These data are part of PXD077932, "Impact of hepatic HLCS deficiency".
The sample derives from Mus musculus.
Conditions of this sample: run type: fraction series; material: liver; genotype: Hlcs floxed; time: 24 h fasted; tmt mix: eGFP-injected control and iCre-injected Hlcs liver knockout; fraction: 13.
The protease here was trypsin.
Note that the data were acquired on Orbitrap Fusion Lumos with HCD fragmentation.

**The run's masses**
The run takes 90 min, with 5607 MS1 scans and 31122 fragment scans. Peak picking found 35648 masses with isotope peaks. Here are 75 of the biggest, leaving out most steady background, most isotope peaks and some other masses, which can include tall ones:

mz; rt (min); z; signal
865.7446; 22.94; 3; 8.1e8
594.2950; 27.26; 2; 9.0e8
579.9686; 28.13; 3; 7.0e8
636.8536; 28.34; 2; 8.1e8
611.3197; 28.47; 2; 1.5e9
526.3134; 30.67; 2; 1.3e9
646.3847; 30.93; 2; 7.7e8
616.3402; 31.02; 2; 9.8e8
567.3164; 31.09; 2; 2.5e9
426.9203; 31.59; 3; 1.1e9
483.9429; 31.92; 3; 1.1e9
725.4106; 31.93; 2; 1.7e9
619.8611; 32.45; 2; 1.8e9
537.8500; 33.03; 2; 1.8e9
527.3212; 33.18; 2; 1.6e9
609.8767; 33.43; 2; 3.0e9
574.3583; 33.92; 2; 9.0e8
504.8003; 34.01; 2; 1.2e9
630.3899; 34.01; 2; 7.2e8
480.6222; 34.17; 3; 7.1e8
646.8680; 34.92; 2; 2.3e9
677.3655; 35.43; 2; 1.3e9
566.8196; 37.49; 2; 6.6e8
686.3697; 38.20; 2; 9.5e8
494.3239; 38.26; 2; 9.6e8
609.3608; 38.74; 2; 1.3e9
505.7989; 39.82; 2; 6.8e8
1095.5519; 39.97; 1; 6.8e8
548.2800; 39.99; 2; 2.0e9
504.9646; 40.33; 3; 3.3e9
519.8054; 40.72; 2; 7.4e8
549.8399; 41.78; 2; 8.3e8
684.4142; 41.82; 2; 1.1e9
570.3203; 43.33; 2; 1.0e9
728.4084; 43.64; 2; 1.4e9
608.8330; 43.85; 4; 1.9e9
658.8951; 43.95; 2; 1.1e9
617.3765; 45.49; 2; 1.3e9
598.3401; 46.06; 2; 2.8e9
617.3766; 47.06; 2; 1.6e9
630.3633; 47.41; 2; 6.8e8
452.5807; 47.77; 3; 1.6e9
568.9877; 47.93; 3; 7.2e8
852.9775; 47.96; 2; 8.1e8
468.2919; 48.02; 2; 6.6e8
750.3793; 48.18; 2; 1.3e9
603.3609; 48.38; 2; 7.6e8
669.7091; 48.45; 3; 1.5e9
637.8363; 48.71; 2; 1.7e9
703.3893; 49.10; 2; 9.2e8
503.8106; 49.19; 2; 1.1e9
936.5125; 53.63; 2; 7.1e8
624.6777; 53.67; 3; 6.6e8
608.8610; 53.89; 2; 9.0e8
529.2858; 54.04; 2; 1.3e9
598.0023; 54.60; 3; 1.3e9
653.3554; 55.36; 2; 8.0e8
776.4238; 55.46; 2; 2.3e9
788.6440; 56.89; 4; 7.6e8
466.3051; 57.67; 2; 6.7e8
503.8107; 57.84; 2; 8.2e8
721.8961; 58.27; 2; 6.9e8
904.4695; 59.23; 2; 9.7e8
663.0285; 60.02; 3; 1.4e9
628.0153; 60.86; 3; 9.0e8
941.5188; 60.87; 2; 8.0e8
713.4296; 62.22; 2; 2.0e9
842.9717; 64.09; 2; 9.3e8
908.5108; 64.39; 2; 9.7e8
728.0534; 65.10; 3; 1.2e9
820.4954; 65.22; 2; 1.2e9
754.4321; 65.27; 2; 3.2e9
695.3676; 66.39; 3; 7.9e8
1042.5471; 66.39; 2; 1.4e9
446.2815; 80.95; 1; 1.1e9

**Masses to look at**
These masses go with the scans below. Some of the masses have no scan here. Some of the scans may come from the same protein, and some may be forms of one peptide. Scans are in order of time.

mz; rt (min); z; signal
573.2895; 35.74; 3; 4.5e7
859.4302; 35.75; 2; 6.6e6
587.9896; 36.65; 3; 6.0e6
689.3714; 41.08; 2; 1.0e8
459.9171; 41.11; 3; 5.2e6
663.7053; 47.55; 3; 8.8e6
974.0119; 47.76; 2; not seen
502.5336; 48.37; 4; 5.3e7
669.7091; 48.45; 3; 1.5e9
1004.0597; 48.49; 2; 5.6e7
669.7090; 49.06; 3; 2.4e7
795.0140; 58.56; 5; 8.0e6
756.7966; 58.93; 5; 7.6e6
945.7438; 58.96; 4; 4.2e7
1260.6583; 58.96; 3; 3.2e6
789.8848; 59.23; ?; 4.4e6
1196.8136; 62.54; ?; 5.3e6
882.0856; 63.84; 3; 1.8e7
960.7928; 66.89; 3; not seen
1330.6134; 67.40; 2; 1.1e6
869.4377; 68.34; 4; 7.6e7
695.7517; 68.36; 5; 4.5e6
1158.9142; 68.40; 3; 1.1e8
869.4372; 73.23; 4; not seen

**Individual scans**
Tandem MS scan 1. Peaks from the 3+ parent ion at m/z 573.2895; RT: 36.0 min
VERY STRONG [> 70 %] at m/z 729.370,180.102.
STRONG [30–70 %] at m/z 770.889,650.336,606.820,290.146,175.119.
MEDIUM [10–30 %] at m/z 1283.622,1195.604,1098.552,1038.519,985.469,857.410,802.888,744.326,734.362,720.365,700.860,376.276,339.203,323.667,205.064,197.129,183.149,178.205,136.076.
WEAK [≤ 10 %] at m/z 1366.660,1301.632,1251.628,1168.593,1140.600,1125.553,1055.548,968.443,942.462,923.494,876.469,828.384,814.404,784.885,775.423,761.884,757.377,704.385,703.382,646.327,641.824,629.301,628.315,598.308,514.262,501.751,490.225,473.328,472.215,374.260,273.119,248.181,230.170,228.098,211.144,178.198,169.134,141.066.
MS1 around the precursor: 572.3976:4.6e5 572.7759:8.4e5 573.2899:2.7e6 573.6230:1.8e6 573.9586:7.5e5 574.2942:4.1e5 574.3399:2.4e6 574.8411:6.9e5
Assignments: 175.119 is y_1, 290.146 is y_2, 490.225 is y_4, 646.327 is y_5, 323.667 is y_5²⁺, 501.751 is y_8²⁺, 606.820 is y_10²⁺, 700.860 is y_12²⁺, 729.370 is y_13²⁺, 802.888 is y_14²⁺, 650.336 is b_12²⁺, 273.119 is y_2-NH3, 472.215 is y_4-H2O, 628.315 is y_5-H2O, 629.301 is y_5-NH3, 744.326 is y_6-NH3, 857.410 is y_7-NH3, 985.469 is y_8-NH3, 1098.552 is y_9-NH3, 1195.604 is y_10-NH3, 598.308 is y_10-NH3²⁺, 720.365 is y_13-H2O²⁺, 770.889 is y_14-CH4SO²⁺, 197.129 is b_2-CH4SO, 641.824 is b_12-NH3²⁺, 183.149 is int PL-CO, 205.064 is int M[Oxidation]G, 211.144 is int PL, 339.203 is int PLQ
Ranking:
1. IM[Oxidation]GTSPLQIDRAEDR | 0.99
From: Carbamoyl-phosphate synthase [ammonia], mitochondrial (Cps1, Q8C196)

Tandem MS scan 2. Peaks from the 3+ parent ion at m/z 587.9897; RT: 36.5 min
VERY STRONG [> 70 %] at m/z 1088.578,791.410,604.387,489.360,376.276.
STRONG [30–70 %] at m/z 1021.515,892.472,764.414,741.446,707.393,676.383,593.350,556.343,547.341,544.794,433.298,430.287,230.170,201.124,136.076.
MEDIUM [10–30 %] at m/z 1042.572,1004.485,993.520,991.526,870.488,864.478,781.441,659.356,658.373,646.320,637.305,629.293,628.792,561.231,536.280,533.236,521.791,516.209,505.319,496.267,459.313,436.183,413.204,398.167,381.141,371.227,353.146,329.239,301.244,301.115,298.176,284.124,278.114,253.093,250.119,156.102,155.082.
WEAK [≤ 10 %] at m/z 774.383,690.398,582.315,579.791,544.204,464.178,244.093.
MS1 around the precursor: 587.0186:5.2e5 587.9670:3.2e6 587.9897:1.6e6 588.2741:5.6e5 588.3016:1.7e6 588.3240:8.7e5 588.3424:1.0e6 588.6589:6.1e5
Assignments: 376.276 is y_1, 489.360 is y_2, 604.387 is y_3, 741.446 is y_4, 371.227 is y_4²⁺, 870.488 is y_5, 329.239 is b_1, 430.287 is b_2, 593.350 is b_3, 707.393 is b_4, 764.414 is b_5, 892.472 is b_6, 1021.515 is b_7, 579.791 is b_8²⁺, 637.305 is b_9²⁺, 1004.485 is b_7-NH3, 628.792 is b_9-NH3²⁺, 301.244 is a_1, 864.478 is a_6, 993.520 is a_7, 582.315 is parent-NH3³⁺, 250.119 is int YN-CO, 253.093 is int HD, 278.114 is int YN, 436.183 is int TYNG, 136.076 is immonium Y, 230.170 is tag ion, 629.293 is b_9-NH3²⁺ iso1
Ranking:
1. [TMT6plex]-VTYNGQEHDIK[TMT6plex] | 0.99
From: Carbamoyl-phosphate synthase [ammonia], mitochondrial (Cps1, Q8C196)

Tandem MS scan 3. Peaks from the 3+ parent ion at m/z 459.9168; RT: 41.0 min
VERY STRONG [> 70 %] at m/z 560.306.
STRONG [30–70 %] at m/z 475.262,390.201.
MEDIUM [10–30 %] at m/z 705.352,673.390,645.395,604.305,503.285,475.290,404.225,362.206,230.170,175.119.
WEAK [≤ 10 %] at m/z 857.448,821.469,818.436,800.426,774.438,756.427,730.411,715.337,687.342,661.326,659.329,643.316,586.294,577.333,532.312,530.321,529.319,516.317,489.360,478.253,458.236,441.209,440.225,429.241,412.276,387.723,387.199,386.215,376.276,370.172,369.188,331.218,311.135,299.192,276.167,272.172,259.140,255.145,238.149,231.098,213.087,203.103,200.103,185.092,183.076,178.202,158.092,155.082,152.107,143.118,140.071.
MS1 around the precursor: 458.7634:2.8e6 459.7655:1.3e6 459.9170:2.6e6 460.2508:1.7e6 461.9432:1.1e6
Assignments: 175.119 is y_1, 276.167 is y_2, 404.225 is y_3, 475.262 is y_4, 604.305 is y_5, 705.352 is y_6, 818.436 is y_7, 390.201 is b_1, 503.285 is b_2, 560.306 is b_3, 673.390 is b_4, 774.438 is b_5, 158.092 is y_1-NH3, 259.140 is y_2-NH3, 386.215 is y_3-H2O, 387.199 is y_3-NH3, 458.236 is y_4-NH3, 586.294 is y_5-H2O, 687.342 is y_6-H2O, 800.426 is y_7-H2O, 857.448 is y_8-H2O, 756.427 is b_5-H2O, 362.206 is a_1, 475.290 is a_2, 532.312 is a_3, 645.395 is a_4, 200.103 is int AQ, 203.103 is int TE-CO, 213.087 is int TE-H2O, 231.098 is int TE, 230.170 is tag ion
Ranking:
1. [TMT6plex]-C[Carbamidomethyl]LGLTEAQTR | 0.99
From: Carbamoyl-phosphate synthase [ammonia], mitochondrial (Cps1, Q8C196)

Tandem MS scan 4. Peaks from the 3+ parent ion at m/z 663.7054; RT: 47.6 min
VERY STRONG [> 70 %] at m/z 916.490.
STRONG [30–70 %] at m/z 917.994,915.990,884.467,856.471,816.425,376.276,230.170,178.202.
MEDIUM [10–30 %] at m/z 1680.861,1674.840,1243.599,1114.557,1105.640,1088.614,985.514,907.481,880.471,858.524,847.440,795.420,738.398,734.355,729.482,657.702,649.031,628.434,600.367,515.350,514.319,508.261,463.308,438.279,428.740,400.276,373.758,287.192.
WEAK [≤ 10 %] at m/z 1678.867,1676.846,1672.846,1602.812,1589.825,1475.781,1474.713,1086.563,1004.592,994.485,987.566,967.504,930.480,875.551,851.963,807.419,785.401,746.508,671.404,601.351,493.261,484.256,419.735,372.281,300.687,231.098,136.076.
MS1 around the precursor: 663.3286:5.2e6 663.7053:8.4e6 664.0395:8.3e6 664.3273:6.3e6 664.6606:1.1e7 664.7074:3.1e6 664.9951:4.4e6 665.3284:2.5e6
Assignments: 376.276 is y_1, 746.508 is y_4, 373.758 is y_4²⁺, 875.551 is y_5, 438.279 is y_5²⁺, 1004.592 is y_6, 1105.640 is y_7, 1475.781 is y_11, 738.398 is y_11²⁺, 1589.825 is y_12, 795.420 is y_12²⁺, 851.963 is y_13²⁺, 287.192 is b_1, 400.276 is b_2, 514.319 is b_3, 601.351 is b_4, 785.401 is b_6, 884.467 is b_7, 985.514 is b_8, 1114.557 is b_9, 1243.599 is b_10, 807.419 is b_13²⁺, 515.350 is y_2-NH3, 628.434 is y_3-NH3, 729.482 is y_4-NH3, 858.524 is y_5-NH3, 987.566 is y_6-NH3, 1088.614 is y_7-NH3, 967.504 is b_8-H2O, 372.281 is a_2, 856.471 is a_7, 1086.563 is a_9, 657.702 is parent-H2O³⁺, 230.170 is tag ion
Ranking:
1. [TMT6plex]-GLNSD[Dehydrated]SVTEETLRK[TMT6plex] | 0.80
2. [TMT6plex]-GLNSDS[Dehydrated]VTEETLRK[TMT6plex] | 0.10
Positional isomers that this scan does not fully resolve.
From: Carbamoyl-phosphate synthase [ammonia], mitochondrial (Cps1, Q8C196)

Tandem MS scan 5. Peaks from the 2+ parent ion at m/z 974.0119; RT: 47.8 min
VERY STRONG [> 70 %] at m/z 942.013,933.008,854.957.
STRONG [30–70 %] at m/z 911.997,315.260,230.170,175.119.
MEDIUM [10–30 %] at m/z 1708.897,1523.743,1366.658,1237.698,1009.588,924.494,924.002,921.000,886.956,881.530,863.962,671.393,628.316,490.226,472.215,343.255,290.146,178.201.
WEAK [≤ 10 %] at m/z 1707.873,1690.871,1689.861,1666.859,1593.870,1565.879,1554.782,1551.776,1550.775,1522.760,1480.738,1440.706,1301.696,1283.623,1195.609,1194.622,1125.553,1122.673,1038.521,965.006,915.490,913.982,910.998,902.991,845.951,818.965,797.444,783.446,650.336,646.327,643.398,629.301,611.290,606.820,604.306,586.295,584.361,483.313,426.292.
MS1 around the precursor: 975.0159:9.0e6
Relative to scan 1, the neutral mass is about 229.16 Da heavier. Recurring here: scan 1's y_1, y_2, y_4, y_5 and y_10²⁺.
Assignments: 175.119 is y_1, 290.146 is y_2, 490.226 is y_4, 646.327 is y_5, 606.820 is y_10²⁺, 650.336 is y_11²⁺, 343.255 is b_1, 1301.696 is b_10, 886.956 is b_14²⁺, 472.215 is y_4-H2O, 628.316 is y_5-H2O, 629.301 is y_5-NH3, 1194.622 is y_10-H2O, 1195.609 is y_10-NH3, 1440.706 is y_13-NH3, 426.292 is b_2-CH4SO, 483.313 is b_3-CH4SO, 584.361 is b_4-CH4SO, 671.393 is b_5-CH4SO, 881.530 is b_7-CH4SO, 1009.588 is b_8-CH4SO, 1122.673 is b_9-CH4SO, 1237.698 is b_10-CH4SO, 1593.870 is b_13-CH4SO, 1708.897 is b_14-CH4SO, 315.260 is a_1, 942.013 is parent-CH4SO²⁺, 965.006 is parent-H2O²⁺, 230.170 is tag ion
Ranking:
1. [TMT6plex]-IM[Oxidation]GTSPLQIDRAEDR | 0.99
From: Carbamoyl-phosphate synthase [ammonia], mitochondrial (Cps1, Q8C196)

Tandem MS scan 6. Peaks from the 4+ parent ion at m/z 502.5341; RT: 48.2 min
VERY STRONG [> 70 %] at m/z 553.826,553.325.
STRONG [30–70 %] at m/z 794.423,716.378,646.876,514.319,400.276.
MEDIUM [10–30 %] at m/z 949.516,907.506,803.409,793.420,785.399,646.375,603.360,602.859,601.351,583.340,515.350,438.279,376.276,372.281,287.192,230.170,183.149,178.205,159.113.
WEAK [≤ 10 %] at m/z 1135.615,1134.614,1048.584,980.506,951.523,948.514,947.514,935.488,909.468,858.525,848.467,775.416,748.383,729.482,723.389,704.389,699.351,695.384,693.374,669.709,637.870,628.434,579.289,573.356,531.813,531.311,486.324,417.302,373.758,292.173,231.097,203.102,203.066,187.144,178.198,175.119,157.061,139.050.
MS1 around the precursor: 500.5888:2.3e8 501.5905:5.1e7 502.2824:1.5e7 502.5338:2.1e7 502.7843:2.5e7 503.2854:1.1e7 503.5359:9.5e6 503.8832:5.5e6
Assignments: 376.276 is y_1, 373.758 is y_4²⁺, 438.279 is y_5²⁺, 553.325 is y_7²⁺, 602.859 is y_8²⁺, 646.375 is y_9²⁺, 287.192 is b_1, 400.276 is b_2, 514.319 is b_3, 601.351 is b_4, 716.378 is b_5, 803.409 is b_6, 515.350 is y_2-NH3, 628.434 is y_3-NH3, 729.482 is y_4-NH3, 858.525 is y_5-NH3, 583.340 is b_4-H2O, 699.351 is b_5-NH3, 785.399 is b_6-H2O, 372.281 is a_2, 486.324 is a_3, 573.356 is a_4, 775.416 is a_6, 669.709 is parent³⁺, 203.066 is int SD, 203.102 is int TE-CO, 231.097 is int TE, 230.170 is tag ion, 553.826 is y_7²⁺ iso1, 646.876 is y_9²⁺ iso1
Ranking:
1. [TMT6plex]-GLNSDSVTEETLRK[TMT6plex] | 0.99
From: Carbamoyl-phosphate synthase [ammonia], mitochondrial (Cps1, Q8C196)

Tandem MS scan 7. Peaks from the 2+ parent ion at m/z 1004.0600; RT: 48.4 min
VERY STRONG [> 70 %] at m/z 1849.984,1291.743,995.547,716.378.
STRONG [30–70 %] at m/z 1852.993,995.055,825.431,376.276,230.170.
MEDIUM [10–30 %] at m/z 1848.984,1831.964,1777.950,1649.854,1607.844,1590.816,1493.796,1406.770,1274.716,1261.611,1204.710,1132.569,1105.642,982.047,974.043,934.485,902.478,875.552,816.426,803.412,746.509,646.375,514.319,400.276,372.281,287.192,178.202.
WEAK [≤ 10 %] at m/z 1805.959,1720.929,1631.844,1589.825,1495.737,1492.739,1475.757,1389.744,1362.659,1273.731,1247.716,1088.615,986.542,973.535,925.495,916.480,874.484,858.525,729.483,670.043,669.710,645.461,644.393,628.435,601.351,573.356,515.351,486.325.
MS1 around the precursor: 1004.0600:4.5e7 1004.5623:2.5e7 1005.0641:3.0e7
Same neutral mass as scan 6, at another charge and at about the same time. Recurring here: that scan's b_1, b_2, b_3, b_4, b_5, b_6, y_1 and y_9²⁺.
Assignments: 376.276 is y_1, 645.461 is y_3, 746.509 is y_4, 875.552 is y_5, 1105.642 is y_7, 1204.710 is y_8, 1291.743 is y_9, 646.375 is y_9²⁺, 1406.770 is y_10, 1493.796 is y_11, 1607.844 is y_12, 1720.929 is y_13, 287.192 is b_1, 400.276 is b_2, 514.319 is b_3, 601.351 is b_4, 716.378 is b_5, 803.412 is b_6, 902.478 is b_7, 1132.569 is b_9, 1261.611 is b_10, 1362.659 is b_11, 1631.844 is b_13, 816.426 is b_13²⁺, 515.351 is y_2-NH3, 628.435 is y_3-NH3, 729.483 is y_4-NH3, 858.525 is y_5-NH3, 1088.615 is y_7-NH3, 1273.731 is y_9-H2O, 1274.716 is y_9-NH3, 1389.744 is y_10-NH3, 1589.825 is y_12-H2O, 1590.816 is y_12-NH3, 372.281 is a_2, 486.325 is a_3, 573.356 is a_4, 874.484 is a_7, 995.055 is parent-H2O²⁺, 995.547 is parent-NH3²⁺, 230.170 is tag ion
Ranking:
1. [TMT6plex]-GLNSDSVTEETLRK[TMT6plex] | 0.99
From: Carbamoyl-phosphate synthase [ammonia], mitochondrial (Cps1, Q8C196)

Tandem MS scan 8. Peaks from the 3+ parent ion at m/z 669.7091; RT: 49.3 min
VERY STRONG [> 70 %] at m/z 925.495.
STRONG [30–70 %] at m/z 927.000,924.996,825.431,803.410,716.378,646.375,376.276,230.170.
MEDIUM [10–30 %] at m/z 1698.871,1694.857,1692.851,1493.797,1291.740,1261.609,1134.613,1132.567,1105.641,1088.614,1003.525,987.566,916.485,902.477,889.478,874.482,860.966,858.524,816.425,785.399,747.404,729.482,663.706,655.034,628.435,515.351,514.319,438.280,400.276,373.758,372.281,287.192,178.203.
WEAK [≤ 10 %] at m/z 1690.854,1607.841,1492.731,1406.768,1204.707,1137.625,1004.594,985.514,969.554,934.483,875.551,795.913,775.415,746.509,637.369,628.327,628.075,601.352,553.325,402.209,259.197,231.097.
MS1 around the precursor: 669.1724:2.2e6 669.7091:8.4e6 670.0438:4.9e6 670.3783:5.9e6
The same neutral mass as scan 7, at another charge. The peaks in common include scan 7's y_5, y_7, y_8, y_9, y_9²⁺, y_10, y_11 and y_12.
Assignments: 376.276 is y_1, 746.509 is y_4, 373.758 is y_4²⁺, 875.551 is y_5, 438.280 is y_5²⁺, 1004.594 is y_6, 1105.641 is y_7, 553.325 is y_7²⁺, 1204.707 is y_8, 1291.740 is y_9, 646.375 is y_9²⁺, 1406.768 is y_10, 1493.797 is y_11, 747.404 is y_11²⁺, 1607.841 is y_12, 860.966 is y_13²⁺, 287.192 is b_1, 400.276 is b_2, 514.319 is b_3, 601.352 is b_4, 716.378 is b_5, 803.410 is b_6, 902.477 is b_7, 1003.525 is b_8, 1132.567 is b_9, 1261.609 is b_10, 816.425 is b_13²⁺, 515.351 is y_2-NH3, 628.435 is y_3-NH3, 729.482 is y_4-NH3, 858.524 is y_5-NH3, 987.566 is y_6-NH3, 1088.614 is y_7-NH3, 637.369 is y_9-H2O²⁺, 795.913 is y_12-NH3²⁺, 785.399 is b_6-H2O, 985.514 is b_8-H2O, 259.197 is a_1, 372.281 is a_2, 775.415 is a_6, 874.482 is a_7, 663.706 is parent-H2O³⁺, 231.097 is int TE, 230.170 is tag ion
Ranking:
1. [TMT6plex]-GLNSDSVTEETLRK[TMT6plex] | 0.99
From: Carbamoyl-phosphate synthase [ammonia], mitochondrial (Cps1, Q8C196)

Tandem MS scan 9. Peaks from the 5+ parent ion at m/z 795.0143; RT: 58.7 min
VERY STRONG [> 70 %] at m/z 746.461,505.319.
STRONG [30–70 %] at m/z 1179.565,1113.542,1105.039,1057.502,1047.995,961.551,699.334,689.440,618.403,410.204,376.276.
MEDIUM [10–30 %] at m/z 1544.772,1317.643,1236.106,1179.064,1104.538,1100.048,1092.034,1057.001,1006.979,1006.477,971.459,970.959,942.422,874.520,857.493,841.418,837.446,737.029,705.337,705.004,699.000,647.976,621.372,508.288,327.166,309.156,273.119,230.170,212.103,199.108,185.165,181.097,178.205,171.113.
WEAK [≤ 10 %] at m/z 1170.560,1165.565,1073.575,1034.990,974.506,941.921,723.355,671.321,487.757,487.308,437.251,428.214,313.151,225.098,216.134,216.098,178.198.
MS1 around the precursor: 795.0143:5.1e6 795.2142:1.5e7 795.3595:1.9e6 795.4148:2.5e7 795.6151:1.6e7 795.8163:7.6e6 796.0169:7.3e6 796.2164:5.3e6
Assignments: 376.276 is y_1, 505.319 is y_2, 618.403 is y_3, 689.440 is y_4, 746.461 is y_5, 874.520 is y_6, 961.551 is y_7, 437.251 is b_4, 508.288 is b_5, 621.372 is b_6, 837.446 is b_8, 974.506 is b_9, 487.757 is b_9²⁺, 1073.575 is b_10, 1317.643 is b_12, 723.355 is b_14²⁺, 1544.772 is b_15, 841.418 is b_16²⁺, 970.959 is b_19²⁺, 1006.477 is b_20²⁺, 671.321 is b_20³⁺, 1057.001 is b_21²⁺, 705.004 is b_21³⁺, 1113.542 is b_22²⁺, 1179.064 is b_23²⁺, 487.308 is y_2-H2O, 857.493 is y_6-NH3, 1047.995 is b_21-H2O²⁺, 1104.538 is b_22-H2O²⁺, 185.165 is a_2, 171.113 is int PT-CO, 181.097 is int PT-H2O, 199.108 is int PT, 216.098 is int SQ, 225.098 is int SH, 273.119 is int SQG, 309.156 is int PTQ-H2O, 327.166 is int PTQ, 428.214 is int PTQT, 230.170 is tag ion, 705.337 is b_21³⁺ iso1, 971.459 is b_19²⁺ iso1, 1006.979 is b_20²⁺ iso1, 1057.502 is b_21²⁺ iso1, 1105.039 is b_22-H2O²⁺ iso1, 1179.565 is b_23²⁺ iso1
Ranking:
1. VISHAISEHVEDAGVHSGDATLMLPTQTISQGAIEK[TMT6plex] | 0.99
From: Carbamoyl-phosphate synthase [ammonia], mitochondrial (Cps1, Q8C196)

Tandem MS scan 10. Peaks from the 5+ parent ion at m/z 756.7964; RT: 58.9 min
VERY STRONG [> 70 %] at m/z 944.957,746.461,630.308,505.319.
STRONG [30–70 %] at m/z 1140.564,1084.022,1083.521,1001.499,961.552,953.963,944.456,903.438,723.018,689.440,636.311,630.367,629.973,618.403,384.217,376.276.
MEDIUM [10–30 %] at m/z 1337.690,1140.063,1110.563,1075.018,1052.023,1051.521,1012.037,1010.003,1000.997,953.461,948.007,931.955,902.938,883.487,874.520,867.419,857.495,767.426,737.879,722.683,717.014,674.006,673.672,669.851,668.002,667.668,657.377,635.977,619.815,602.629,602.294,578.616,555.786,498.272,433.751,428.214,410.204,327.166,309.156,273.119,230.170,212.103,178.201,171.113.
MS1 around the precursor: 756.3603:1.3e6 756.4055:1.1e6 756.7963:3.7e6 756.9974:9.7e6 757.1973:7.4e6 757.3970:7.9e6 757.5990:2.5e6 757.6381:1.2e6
Relative to scan 9, this peptide measures about 191.09 Da lighter. Recurring here: that scan's y_1, y_2, y_3, y_4, y_5, y_6 and y_7. Moved by the same mass, divided by the ion's charge: that scan's b_23²⁺ to 1083.521 (b_19²⁺ here).
Assignments: 376.276 is y_1, 505.319 is y_2, 618.403 is y_3, 689.440 is y_4, 746.461 is y_5, 874.520 is y_6, 961.552 is y_7, 630.367 is b_4, 767.426 is b_5, 384.217 is b_5²⁺, 433.751 is b_6²⁺, 498.272 is b_7²⁺, 1110.563 is b_8, 555.786 is b_8²⁺, 619.815 is b_10²⁺, 1337.690 is b_11, 737.879 is b_12²⁺, 867.419 is b_15²⁺, 578.616 is b_15³⁺, 902.938 is b_16²⁺, 602.294 is b_16³⁺, 953.461 is b_17²⁺, 635.977 is b_17³⁺, 1010.003 is b_18²⁺, 673.672 is b_18³⁺, 1083.521 is b_19²⁺, 722.683 is b_19³⁺, 1140.063 is b_20²⁺, 857.495 is y_6-NH3, 944.456 is b_17-H2O²⁺, 1000.997 is b_18-H2O²⁺, 273.119 is int SQG, 309.156 is int PTQ-H2O, 327.166 is int PTQ, 428.214 is int PTQT, 230.170 is tag ion, 602.629 is b_16³⁺ iso1, 636.311 is b_17³⁺ iso1, 674.006 is b_18³⁺ iso1, 723.018 is b_19³⁺ iso1, 903.438 is b_16²⁺ iso1, 944.957 is b_17-H2O²⁺ iso1, 953.963 is b_17²⁺ iso1, 1001.499 is b_18-H2O²⁺ iso1, 1084.022 is b_19²⁺ iso1, 1140.564 is b_20²⁺ iso1
Ranking:
1. [TMT6plex]-AISEHVEDAGVHSGDATLM[Oxidation]LPTQTISQGAIEK[TMT6plex] | 0.99
From: Carbamoyl-phosphate synthase [ammonia], mitochondrial (Cps1, Q8C196)

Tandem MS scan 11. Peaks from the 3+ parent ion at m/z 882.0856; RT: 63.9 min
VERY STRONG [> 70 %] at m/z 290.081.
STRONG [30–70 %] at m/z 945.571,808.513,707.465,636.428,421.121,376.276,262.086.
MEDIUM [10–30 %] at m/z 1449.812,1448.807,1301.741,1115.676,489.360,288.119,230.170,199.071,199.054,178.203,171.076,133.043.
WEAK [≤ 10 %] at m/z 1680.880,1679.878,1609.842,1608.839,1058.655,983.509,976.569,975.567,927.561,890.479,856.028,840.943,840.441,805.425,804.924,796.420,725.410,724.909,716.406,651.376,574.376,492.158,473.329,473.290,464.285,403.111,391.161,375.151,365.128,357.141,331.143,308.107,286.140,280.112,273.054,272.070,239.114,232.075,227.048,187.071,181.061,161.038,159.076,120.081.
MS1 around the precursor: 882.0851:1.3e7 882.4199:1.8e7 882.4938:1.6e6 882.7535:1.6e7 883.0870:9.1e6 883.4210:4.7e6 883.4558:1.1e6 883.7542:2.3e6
Assignments: 376.276 is y_1, 489.360 is y_2, 636.428 is y_3, 707.465 is y_4, 808.513 is y_5, 945.571 is y_6, 473.290 is y_6²⁺, 1058.655 is y_7, 1115.676 is y_8, 1301.741 is y_10, 651.376 is y_10²⁺, 1448.807 is y_11, 724.909 is y_11²⁺, 1608.839 is y_12, 804.924 is y_12²⁺, 1679.878 is y_13, 840.441 is y_13²⁺, 290.081 is b_2, 421.121 is b_3, 492.158 is b_4, 927.561 is y_6-H2O, 464.285 is y_6-H2O²⁺, 272.070 is b_2-H2O, 403.111 is b_3-H2O, 133.043 is a_1, 262.086 is a_2, 159.076 is int AS, 187.071 is int GE, 232.075 is int AC[Carbamidomethyl], 239.114 is int HT, 280.112 is int C[Carbamidomethyl]F-CO, 286.140 is int GEV, 288.119 is int TGE, 308.107 is int C[Carbamidomethyl]F, 331.143 is int VAC[Carbamidomethyl], 365.128 is int C[Carbamidomethyl]FG, 375.151 is int STGE, 391.161 is int MAST, 120.081 is immonium F, 230.170 is tag ion, 725.410 is y_11²⁺ iso1, 805.425 is y_12²⁺ iso1, 840.943 is y_13²⁺ iso1, 1449.812 is y_11 iso1, 1609.842 is y_12 iso1
Ranking:
1. C[Carbamidomethyl]EMASTGEVAC[Carbamidomethyl]FGEGIHTAFLK[TMT6plex] | 0.99
From: Carbamoyl-phosphate synthase [ammonia], mitochondrial (Cps1, Q8C196)

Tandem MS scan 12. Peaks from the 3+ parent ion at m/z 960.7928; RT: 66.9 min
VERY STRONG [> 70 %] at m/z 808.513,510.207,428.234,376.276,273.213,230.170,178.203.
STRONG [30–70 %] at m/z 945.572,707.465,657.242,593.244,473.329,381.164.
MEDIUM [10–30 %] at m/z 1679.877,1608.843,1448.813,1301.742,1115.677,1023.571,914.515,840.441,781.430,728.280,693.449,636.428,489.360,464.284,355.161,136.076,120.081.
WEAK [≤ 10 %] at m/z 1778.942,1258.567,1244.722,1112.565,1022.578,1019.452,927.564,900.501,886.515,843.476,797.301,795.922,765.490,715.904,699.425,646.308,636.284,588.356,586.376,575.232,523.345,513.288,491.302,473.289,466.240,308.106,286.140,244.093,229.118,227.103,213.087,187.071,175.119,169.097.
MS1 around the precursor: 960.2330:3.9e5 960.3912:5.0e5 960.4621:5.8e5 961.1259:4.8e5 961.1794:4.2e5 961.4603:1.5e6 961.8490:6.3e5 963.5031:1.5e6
Compared with scan 11, this peptide measures about 236.12 Da heavier. The peaks in common include that scan's y_6, y_6²⁺, y_8, y_10, y_11, y_12, y_13 and y_13²⁺. Moved by the same mass: that scan's b_3 to 657.242, b_4 to 728.280.
Assignments: 376.276 is y_1, 489.360 is y_2, 636.428 is y_3, 707.465 is y_4, 808.513 is y_5, 945.572 is y_6, 473.289 is y_6²⁺, 1115.677 is y_8, 1244.722 is y_9, 1301.742 is y_10, 1448.813 is y_11, 1608.843 is y_12, 1679.877 is y_13, 840.441 is y_13²⁺, 1778.942 is y_14, 1112.565 is y_19²⁺, 381.164 is b_1, 510.207 is b_2, 657.242 is b_3, 728.280 is b_4, 927.564 is y_6-H2O, 464.284 is y_6-H2O²⁺, 715.904 is y_11-H2O²⁺, 795.922 is y_12-H2O²⁺, 593.244 is b_3-CH4SO, 797.301 is b_5-H2O, 187.071 is int GE, 229.118 is int EV, 244.093 is int GEG, 286.140 is int GEV, 308.106 is int C[Carbamidomethyl]F, 120.081 is immonium F, 230.170 is tag ion
Ranking:
1. [TMT6plex]-C[Trioxidation]EM[Oxidation]ASTGEVAC[Carbamidomethyl]FGEGIHTAFLK[TMT6plex] | 0.90
From: Carbamoyl-phosphate synthase [ammonia], mitochondrial (Cps1, Q8C196)

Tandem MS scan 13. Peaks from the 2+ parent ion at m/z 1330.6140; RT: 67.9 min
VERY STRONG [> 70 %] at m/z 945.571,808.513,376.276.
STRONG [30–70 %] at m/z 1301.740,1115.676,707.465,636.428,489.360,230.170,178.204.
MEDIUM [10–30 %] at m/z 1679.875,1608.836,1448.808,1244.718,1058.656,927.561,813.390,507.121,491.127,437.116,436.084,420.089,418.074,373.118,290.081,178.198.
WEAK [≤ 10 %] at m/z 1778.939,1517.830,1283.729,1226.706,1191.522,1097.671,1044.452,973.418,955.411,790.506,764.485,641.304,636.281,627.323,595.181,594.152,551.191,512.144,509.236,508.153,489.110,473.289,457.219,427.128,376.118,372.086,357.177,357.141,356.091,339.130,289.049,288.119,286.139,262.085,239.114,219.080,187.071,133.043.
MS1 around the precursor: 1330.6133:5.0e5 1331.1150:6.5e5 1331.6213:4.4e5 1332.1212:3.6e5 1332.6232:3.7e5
Compared with scan 11, the neutral mass is about 15.98 Da heavier. Shared peaks include that scan's y_5, y_6, y_7, y_8, y_10, y_11, y_12 and y_13.
Assignments: 376.276 is y_1, 489.360 is y_2, 636.428 is y_3, 707.465 is y_4, 808.513 is y_5, 945.571 is y_6, 1058.656 is y_7, 1115.676 is y_8, 1244.718 is y_9, 1301.740 is y_10, 1448.808 is y_11, 1608.836 is y_12, 1679.875 is y_13, 1778.939 is y_14, 290.081 is b_2, 437.116 is b_3, 508.153 is b_4, 595.181 is b_5, 790.506 is y_5-H2O, 927.561 is y_6-H2O, 1097.671 is y_8-H2O, 1226.706 is y_9-H2O, 1283.729 is y_10-H2O, 373.118 is b_3-CH4SO, 133.043 is a_1, 262.085 is a_2, 187.071 is int GE, 219.080 is int M[Oxidation]A, 239.114 is int HT, 286.139 is int GEV, 288.119 is int TGE, 357.177 is int GEVA, 457.219 is int HTAF, 230.170 is tag ion
Ranking:
1. C[Carbamidomethyl]EM[Oxidation]ASTGEVAC[Carbamidomethyl]FGEGIHTAFLK[TMT6plex] | 0.90
From: Carbamoyl-phosphate synthase [ammonia], mitochondrial (Cps1, Q8C196)

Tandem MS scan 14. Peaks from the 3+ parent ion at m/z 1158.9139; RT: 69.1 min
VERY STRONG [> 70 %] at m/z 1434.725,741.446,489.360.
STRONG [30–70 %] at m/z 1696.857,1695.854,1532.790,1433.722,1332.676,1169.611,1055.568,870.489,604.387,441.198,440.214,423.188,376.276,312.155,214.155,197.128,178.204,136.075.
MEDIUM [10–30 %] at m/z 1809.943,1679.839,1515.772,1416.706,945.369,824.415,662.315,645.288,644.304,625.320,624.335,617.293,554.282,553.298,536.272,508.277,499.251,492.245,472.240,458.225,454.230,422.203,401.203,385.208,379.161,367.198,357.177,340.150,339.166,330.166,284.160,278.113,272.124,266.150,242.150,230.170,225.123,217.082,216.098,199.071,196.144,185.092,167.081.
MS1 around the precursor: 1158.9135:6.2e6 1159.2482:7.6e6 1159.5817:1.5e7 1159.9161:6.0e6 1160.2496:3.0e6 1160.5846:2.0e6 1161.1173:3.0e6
Against scan 2, the neutral mass is about 1712.77 Da heavier. Recurring here: that scan's y_1, y_2, y_3, y_4 and y_5.
Assignments: 376.276 is y_1, 489.360 is y_2, 604.387 is y_3, 741.446 is y_4, 870.489 is y_5, 1055.568 is y_7, 1169.611 is y_8, 1332.676 is y_9, 1433.722 is y_10, 1532.790 is y_11, 1695.854 is y_12, 242.150 is b_2, 357.177 is b_3, 458.225 is b_4, 1416.706 is y_10-NH3, 1515.772 is y_11-NH3, 225.123 is b_2-NH3, 339.166 is b_3-H2O, 340.150 is b_3-NH3, 440.214 is b_4-H2O, 441.198 is b_4-NH3, 553.298 is b_5-H2O, 554.282 is b_5-NH3, 624.335 is b_6-H2O, 625.320 is b_6-NH3, 824.415 is b_8-H2O, 214.155 is a_2, 167.081 is int PS-H2O, 185.092 is int PS, 199.071 is int DT-H2O, 216.098 is int TN, 217.082 is int DT, 266.150 is int PSV-H2O, 272.124 is int AAE, 278.113 is int NY, 284.160 is int PSV, 312.155 is int IDT-H2O, 330.166 is int IDT, 379.161 is int TNY, 385.208 is int LAAE, 401.203 is int DTLA, 492.245 is int TNYL, 499.251 is int PSVTN, 662.315 is int PSVTNY, 136.075 is immonium Y, 230.170 is tag ion, 1434.725 is y_10 iso1, 1696.857 is y_12 iso1
Ranking:
1. QIDTLAAEYPSVTNYLYVTYNGQEHDIK[TMT6plex] | 0.99
From: Carbamoyl-phosphate synthase [ammonia], mitochondrial (Cps1, Q8C196)

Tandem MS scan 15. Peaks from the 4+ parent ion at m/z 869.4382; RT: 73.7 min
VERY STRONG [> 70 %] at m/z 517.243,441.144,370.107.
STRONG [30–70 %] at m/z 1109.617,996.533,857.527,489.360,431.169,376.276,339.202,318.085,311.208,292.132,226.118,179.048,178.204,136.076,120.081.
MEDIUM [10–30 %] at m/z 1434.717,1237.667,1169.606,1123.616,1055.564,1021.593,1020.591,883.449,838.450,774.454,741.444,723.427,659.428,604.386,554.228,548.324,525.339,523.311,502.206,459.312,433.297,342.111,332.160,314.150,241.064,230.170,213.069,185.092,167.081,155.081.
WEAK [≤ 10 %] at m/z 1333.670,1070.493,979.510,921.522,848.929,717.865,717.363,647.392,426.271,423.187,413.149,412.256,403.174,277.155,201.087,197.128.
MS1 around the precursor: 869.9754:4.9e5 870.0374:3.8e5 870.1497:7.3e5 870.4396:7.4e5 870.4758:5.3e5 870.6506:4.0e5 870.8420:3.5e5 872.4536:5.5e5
The same neutral mass as scan 14, in a different charge state, but 5 min later. Recurring here: that scan's y_1, y_2, y_3, y_4, y_7 and y_8.
Assignments: 376.276 is y_1, 489.360 is y_2, 604.386 is y_3, 741.444 is y_4, 1055.564 is y_7, 1169.606 is y_8, 717.363 is y_10²⁺, 723.427 is y_4-H2O, 136.076 is immonium Y, 230.170 is tag ion, 717.865 is y_10²⁺ iso1
Ranking:
1. QIDTLAAEYPSVTNYLYVTYNGQEHDIK[TMT6plex] | 0.90
From: Carbamoyl-phosphate synthase [ammonia], mitochondrial (Cps1, Q8C196)

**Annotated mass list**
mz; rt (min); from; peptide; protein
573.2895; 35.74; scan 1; IM[Oxidation]GTSPLQIDRAEDR; Cps1
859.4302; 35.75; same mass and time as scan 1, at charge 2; IM[Oxidation]GTSPLQIDRAEDR; Cps1
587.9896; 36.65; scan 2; [TMT6plex]-VTYNGQEHDIK[TMT6plex]; Cps1
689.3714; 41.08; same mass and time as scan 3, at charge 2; [TMT6plex]-C[Carbamidomethyl]LGLTEAQTR; Cps1
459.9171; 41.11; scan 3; [TMT6plex]-C[Carbamidomethyl]LGLTEAQTR; Cps1
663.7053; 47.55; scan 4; [TMT6plex]-GLNSD[Dehydrated]SVTEETLRK[TMT6plex] (site uncertain); Cps1
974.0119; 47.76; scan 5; [TMT6plex]-IM[Oxidation]GTSPLQIDRAEDR; Cps1
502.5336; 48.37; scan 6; [TMT6plex]-GLNSDSVTEETLRK[TMT6plex]; Cps1
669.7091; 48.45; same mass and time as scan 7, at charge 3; [TMT6plex]-GLNSDSVTEETLRK[TMT6plex]; Cps1
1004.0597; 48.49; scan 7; [TMT6plex]-GLNSDSVTEETLRK[TMT6plex]; Cps1
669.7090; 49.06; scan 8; [TMT6plex]-GLNSDSVTEETLRK[TMT6plex]; Cps1
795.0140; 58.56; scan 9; VISHAISEHVEDAGVHSGDATLMLPTQTISQGAIEK[TMT6plex]; Cps1
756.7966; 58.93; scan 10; [TMT6plex]-AISEHVEDAGVHSGDATLM[Oxidation]LPTQTISQGAIEK[TMT6plex]; Cps1
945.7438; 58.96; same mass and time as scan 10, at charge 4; [TMT6plex]-AISEHVEDAGVHSGDATLM[Oxidation]LPTQTISQGAIEK[TMT6plex]; Cps1
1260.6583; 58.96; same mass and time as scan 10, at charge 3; [TMT6plex]-AISEHVEDAGVHSGDATLM[Oxidation]LPTQTISQGAIEK[TMT6plex]; Cps1
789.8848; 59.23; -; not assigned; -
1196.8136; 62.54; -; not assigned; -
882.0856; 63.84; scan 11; C[Carbamidomethyl]EMASTGEVAC[Carbamidomethyl]FGEGIHTAFLK[TMT6plex]; Cps1
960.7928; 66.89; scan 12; [TMT6plex]-C[Trioxidation]EM[Oxidation]ASTGEVAC[Carbamidomethyl]FGEGIHTAFLK[TMT6plex]; Cps1
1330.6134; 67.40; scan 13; C[Carbamidomethyl]EM[Oxidation]ASTGEVAC[Carbamidomethyl]FGEGIHTAFLK[TMT6plex]; Cps1
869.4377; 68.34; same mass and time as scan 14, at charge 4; QIDTLAAEYPSVTNYLYVTYNGQEHDIK[TMT6plex]; Cps1
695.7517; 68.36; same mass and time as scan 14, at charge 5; QIDTLAAEYPSVTNYLYVTYNGQEHDIK[TMT6plex]; Cps1
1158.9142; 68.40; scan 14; QIDTLAAEYPSVTNYLYVTYNGQEHDIK[TMT6plex]; Cps1
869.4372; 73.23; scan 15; QIDTLAAEYPSVTNYLYVTYNGQEHDIK[TMT6plex]; Cps1

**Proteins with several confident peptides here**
- Scans 1, 2, 3, 4, 5, 6, 7, 8, 9, 10, 11, 12, 13, 14 and 15: 8 peptides of Carbamoyl-phosphate synthase [ammonia], mitochondrial (Cps1, Q8C196). These scans cover residues 893-906, 920-929, 943-970, 1075-1089, 1187-1222 and 1327-1348 of its 1500 residues.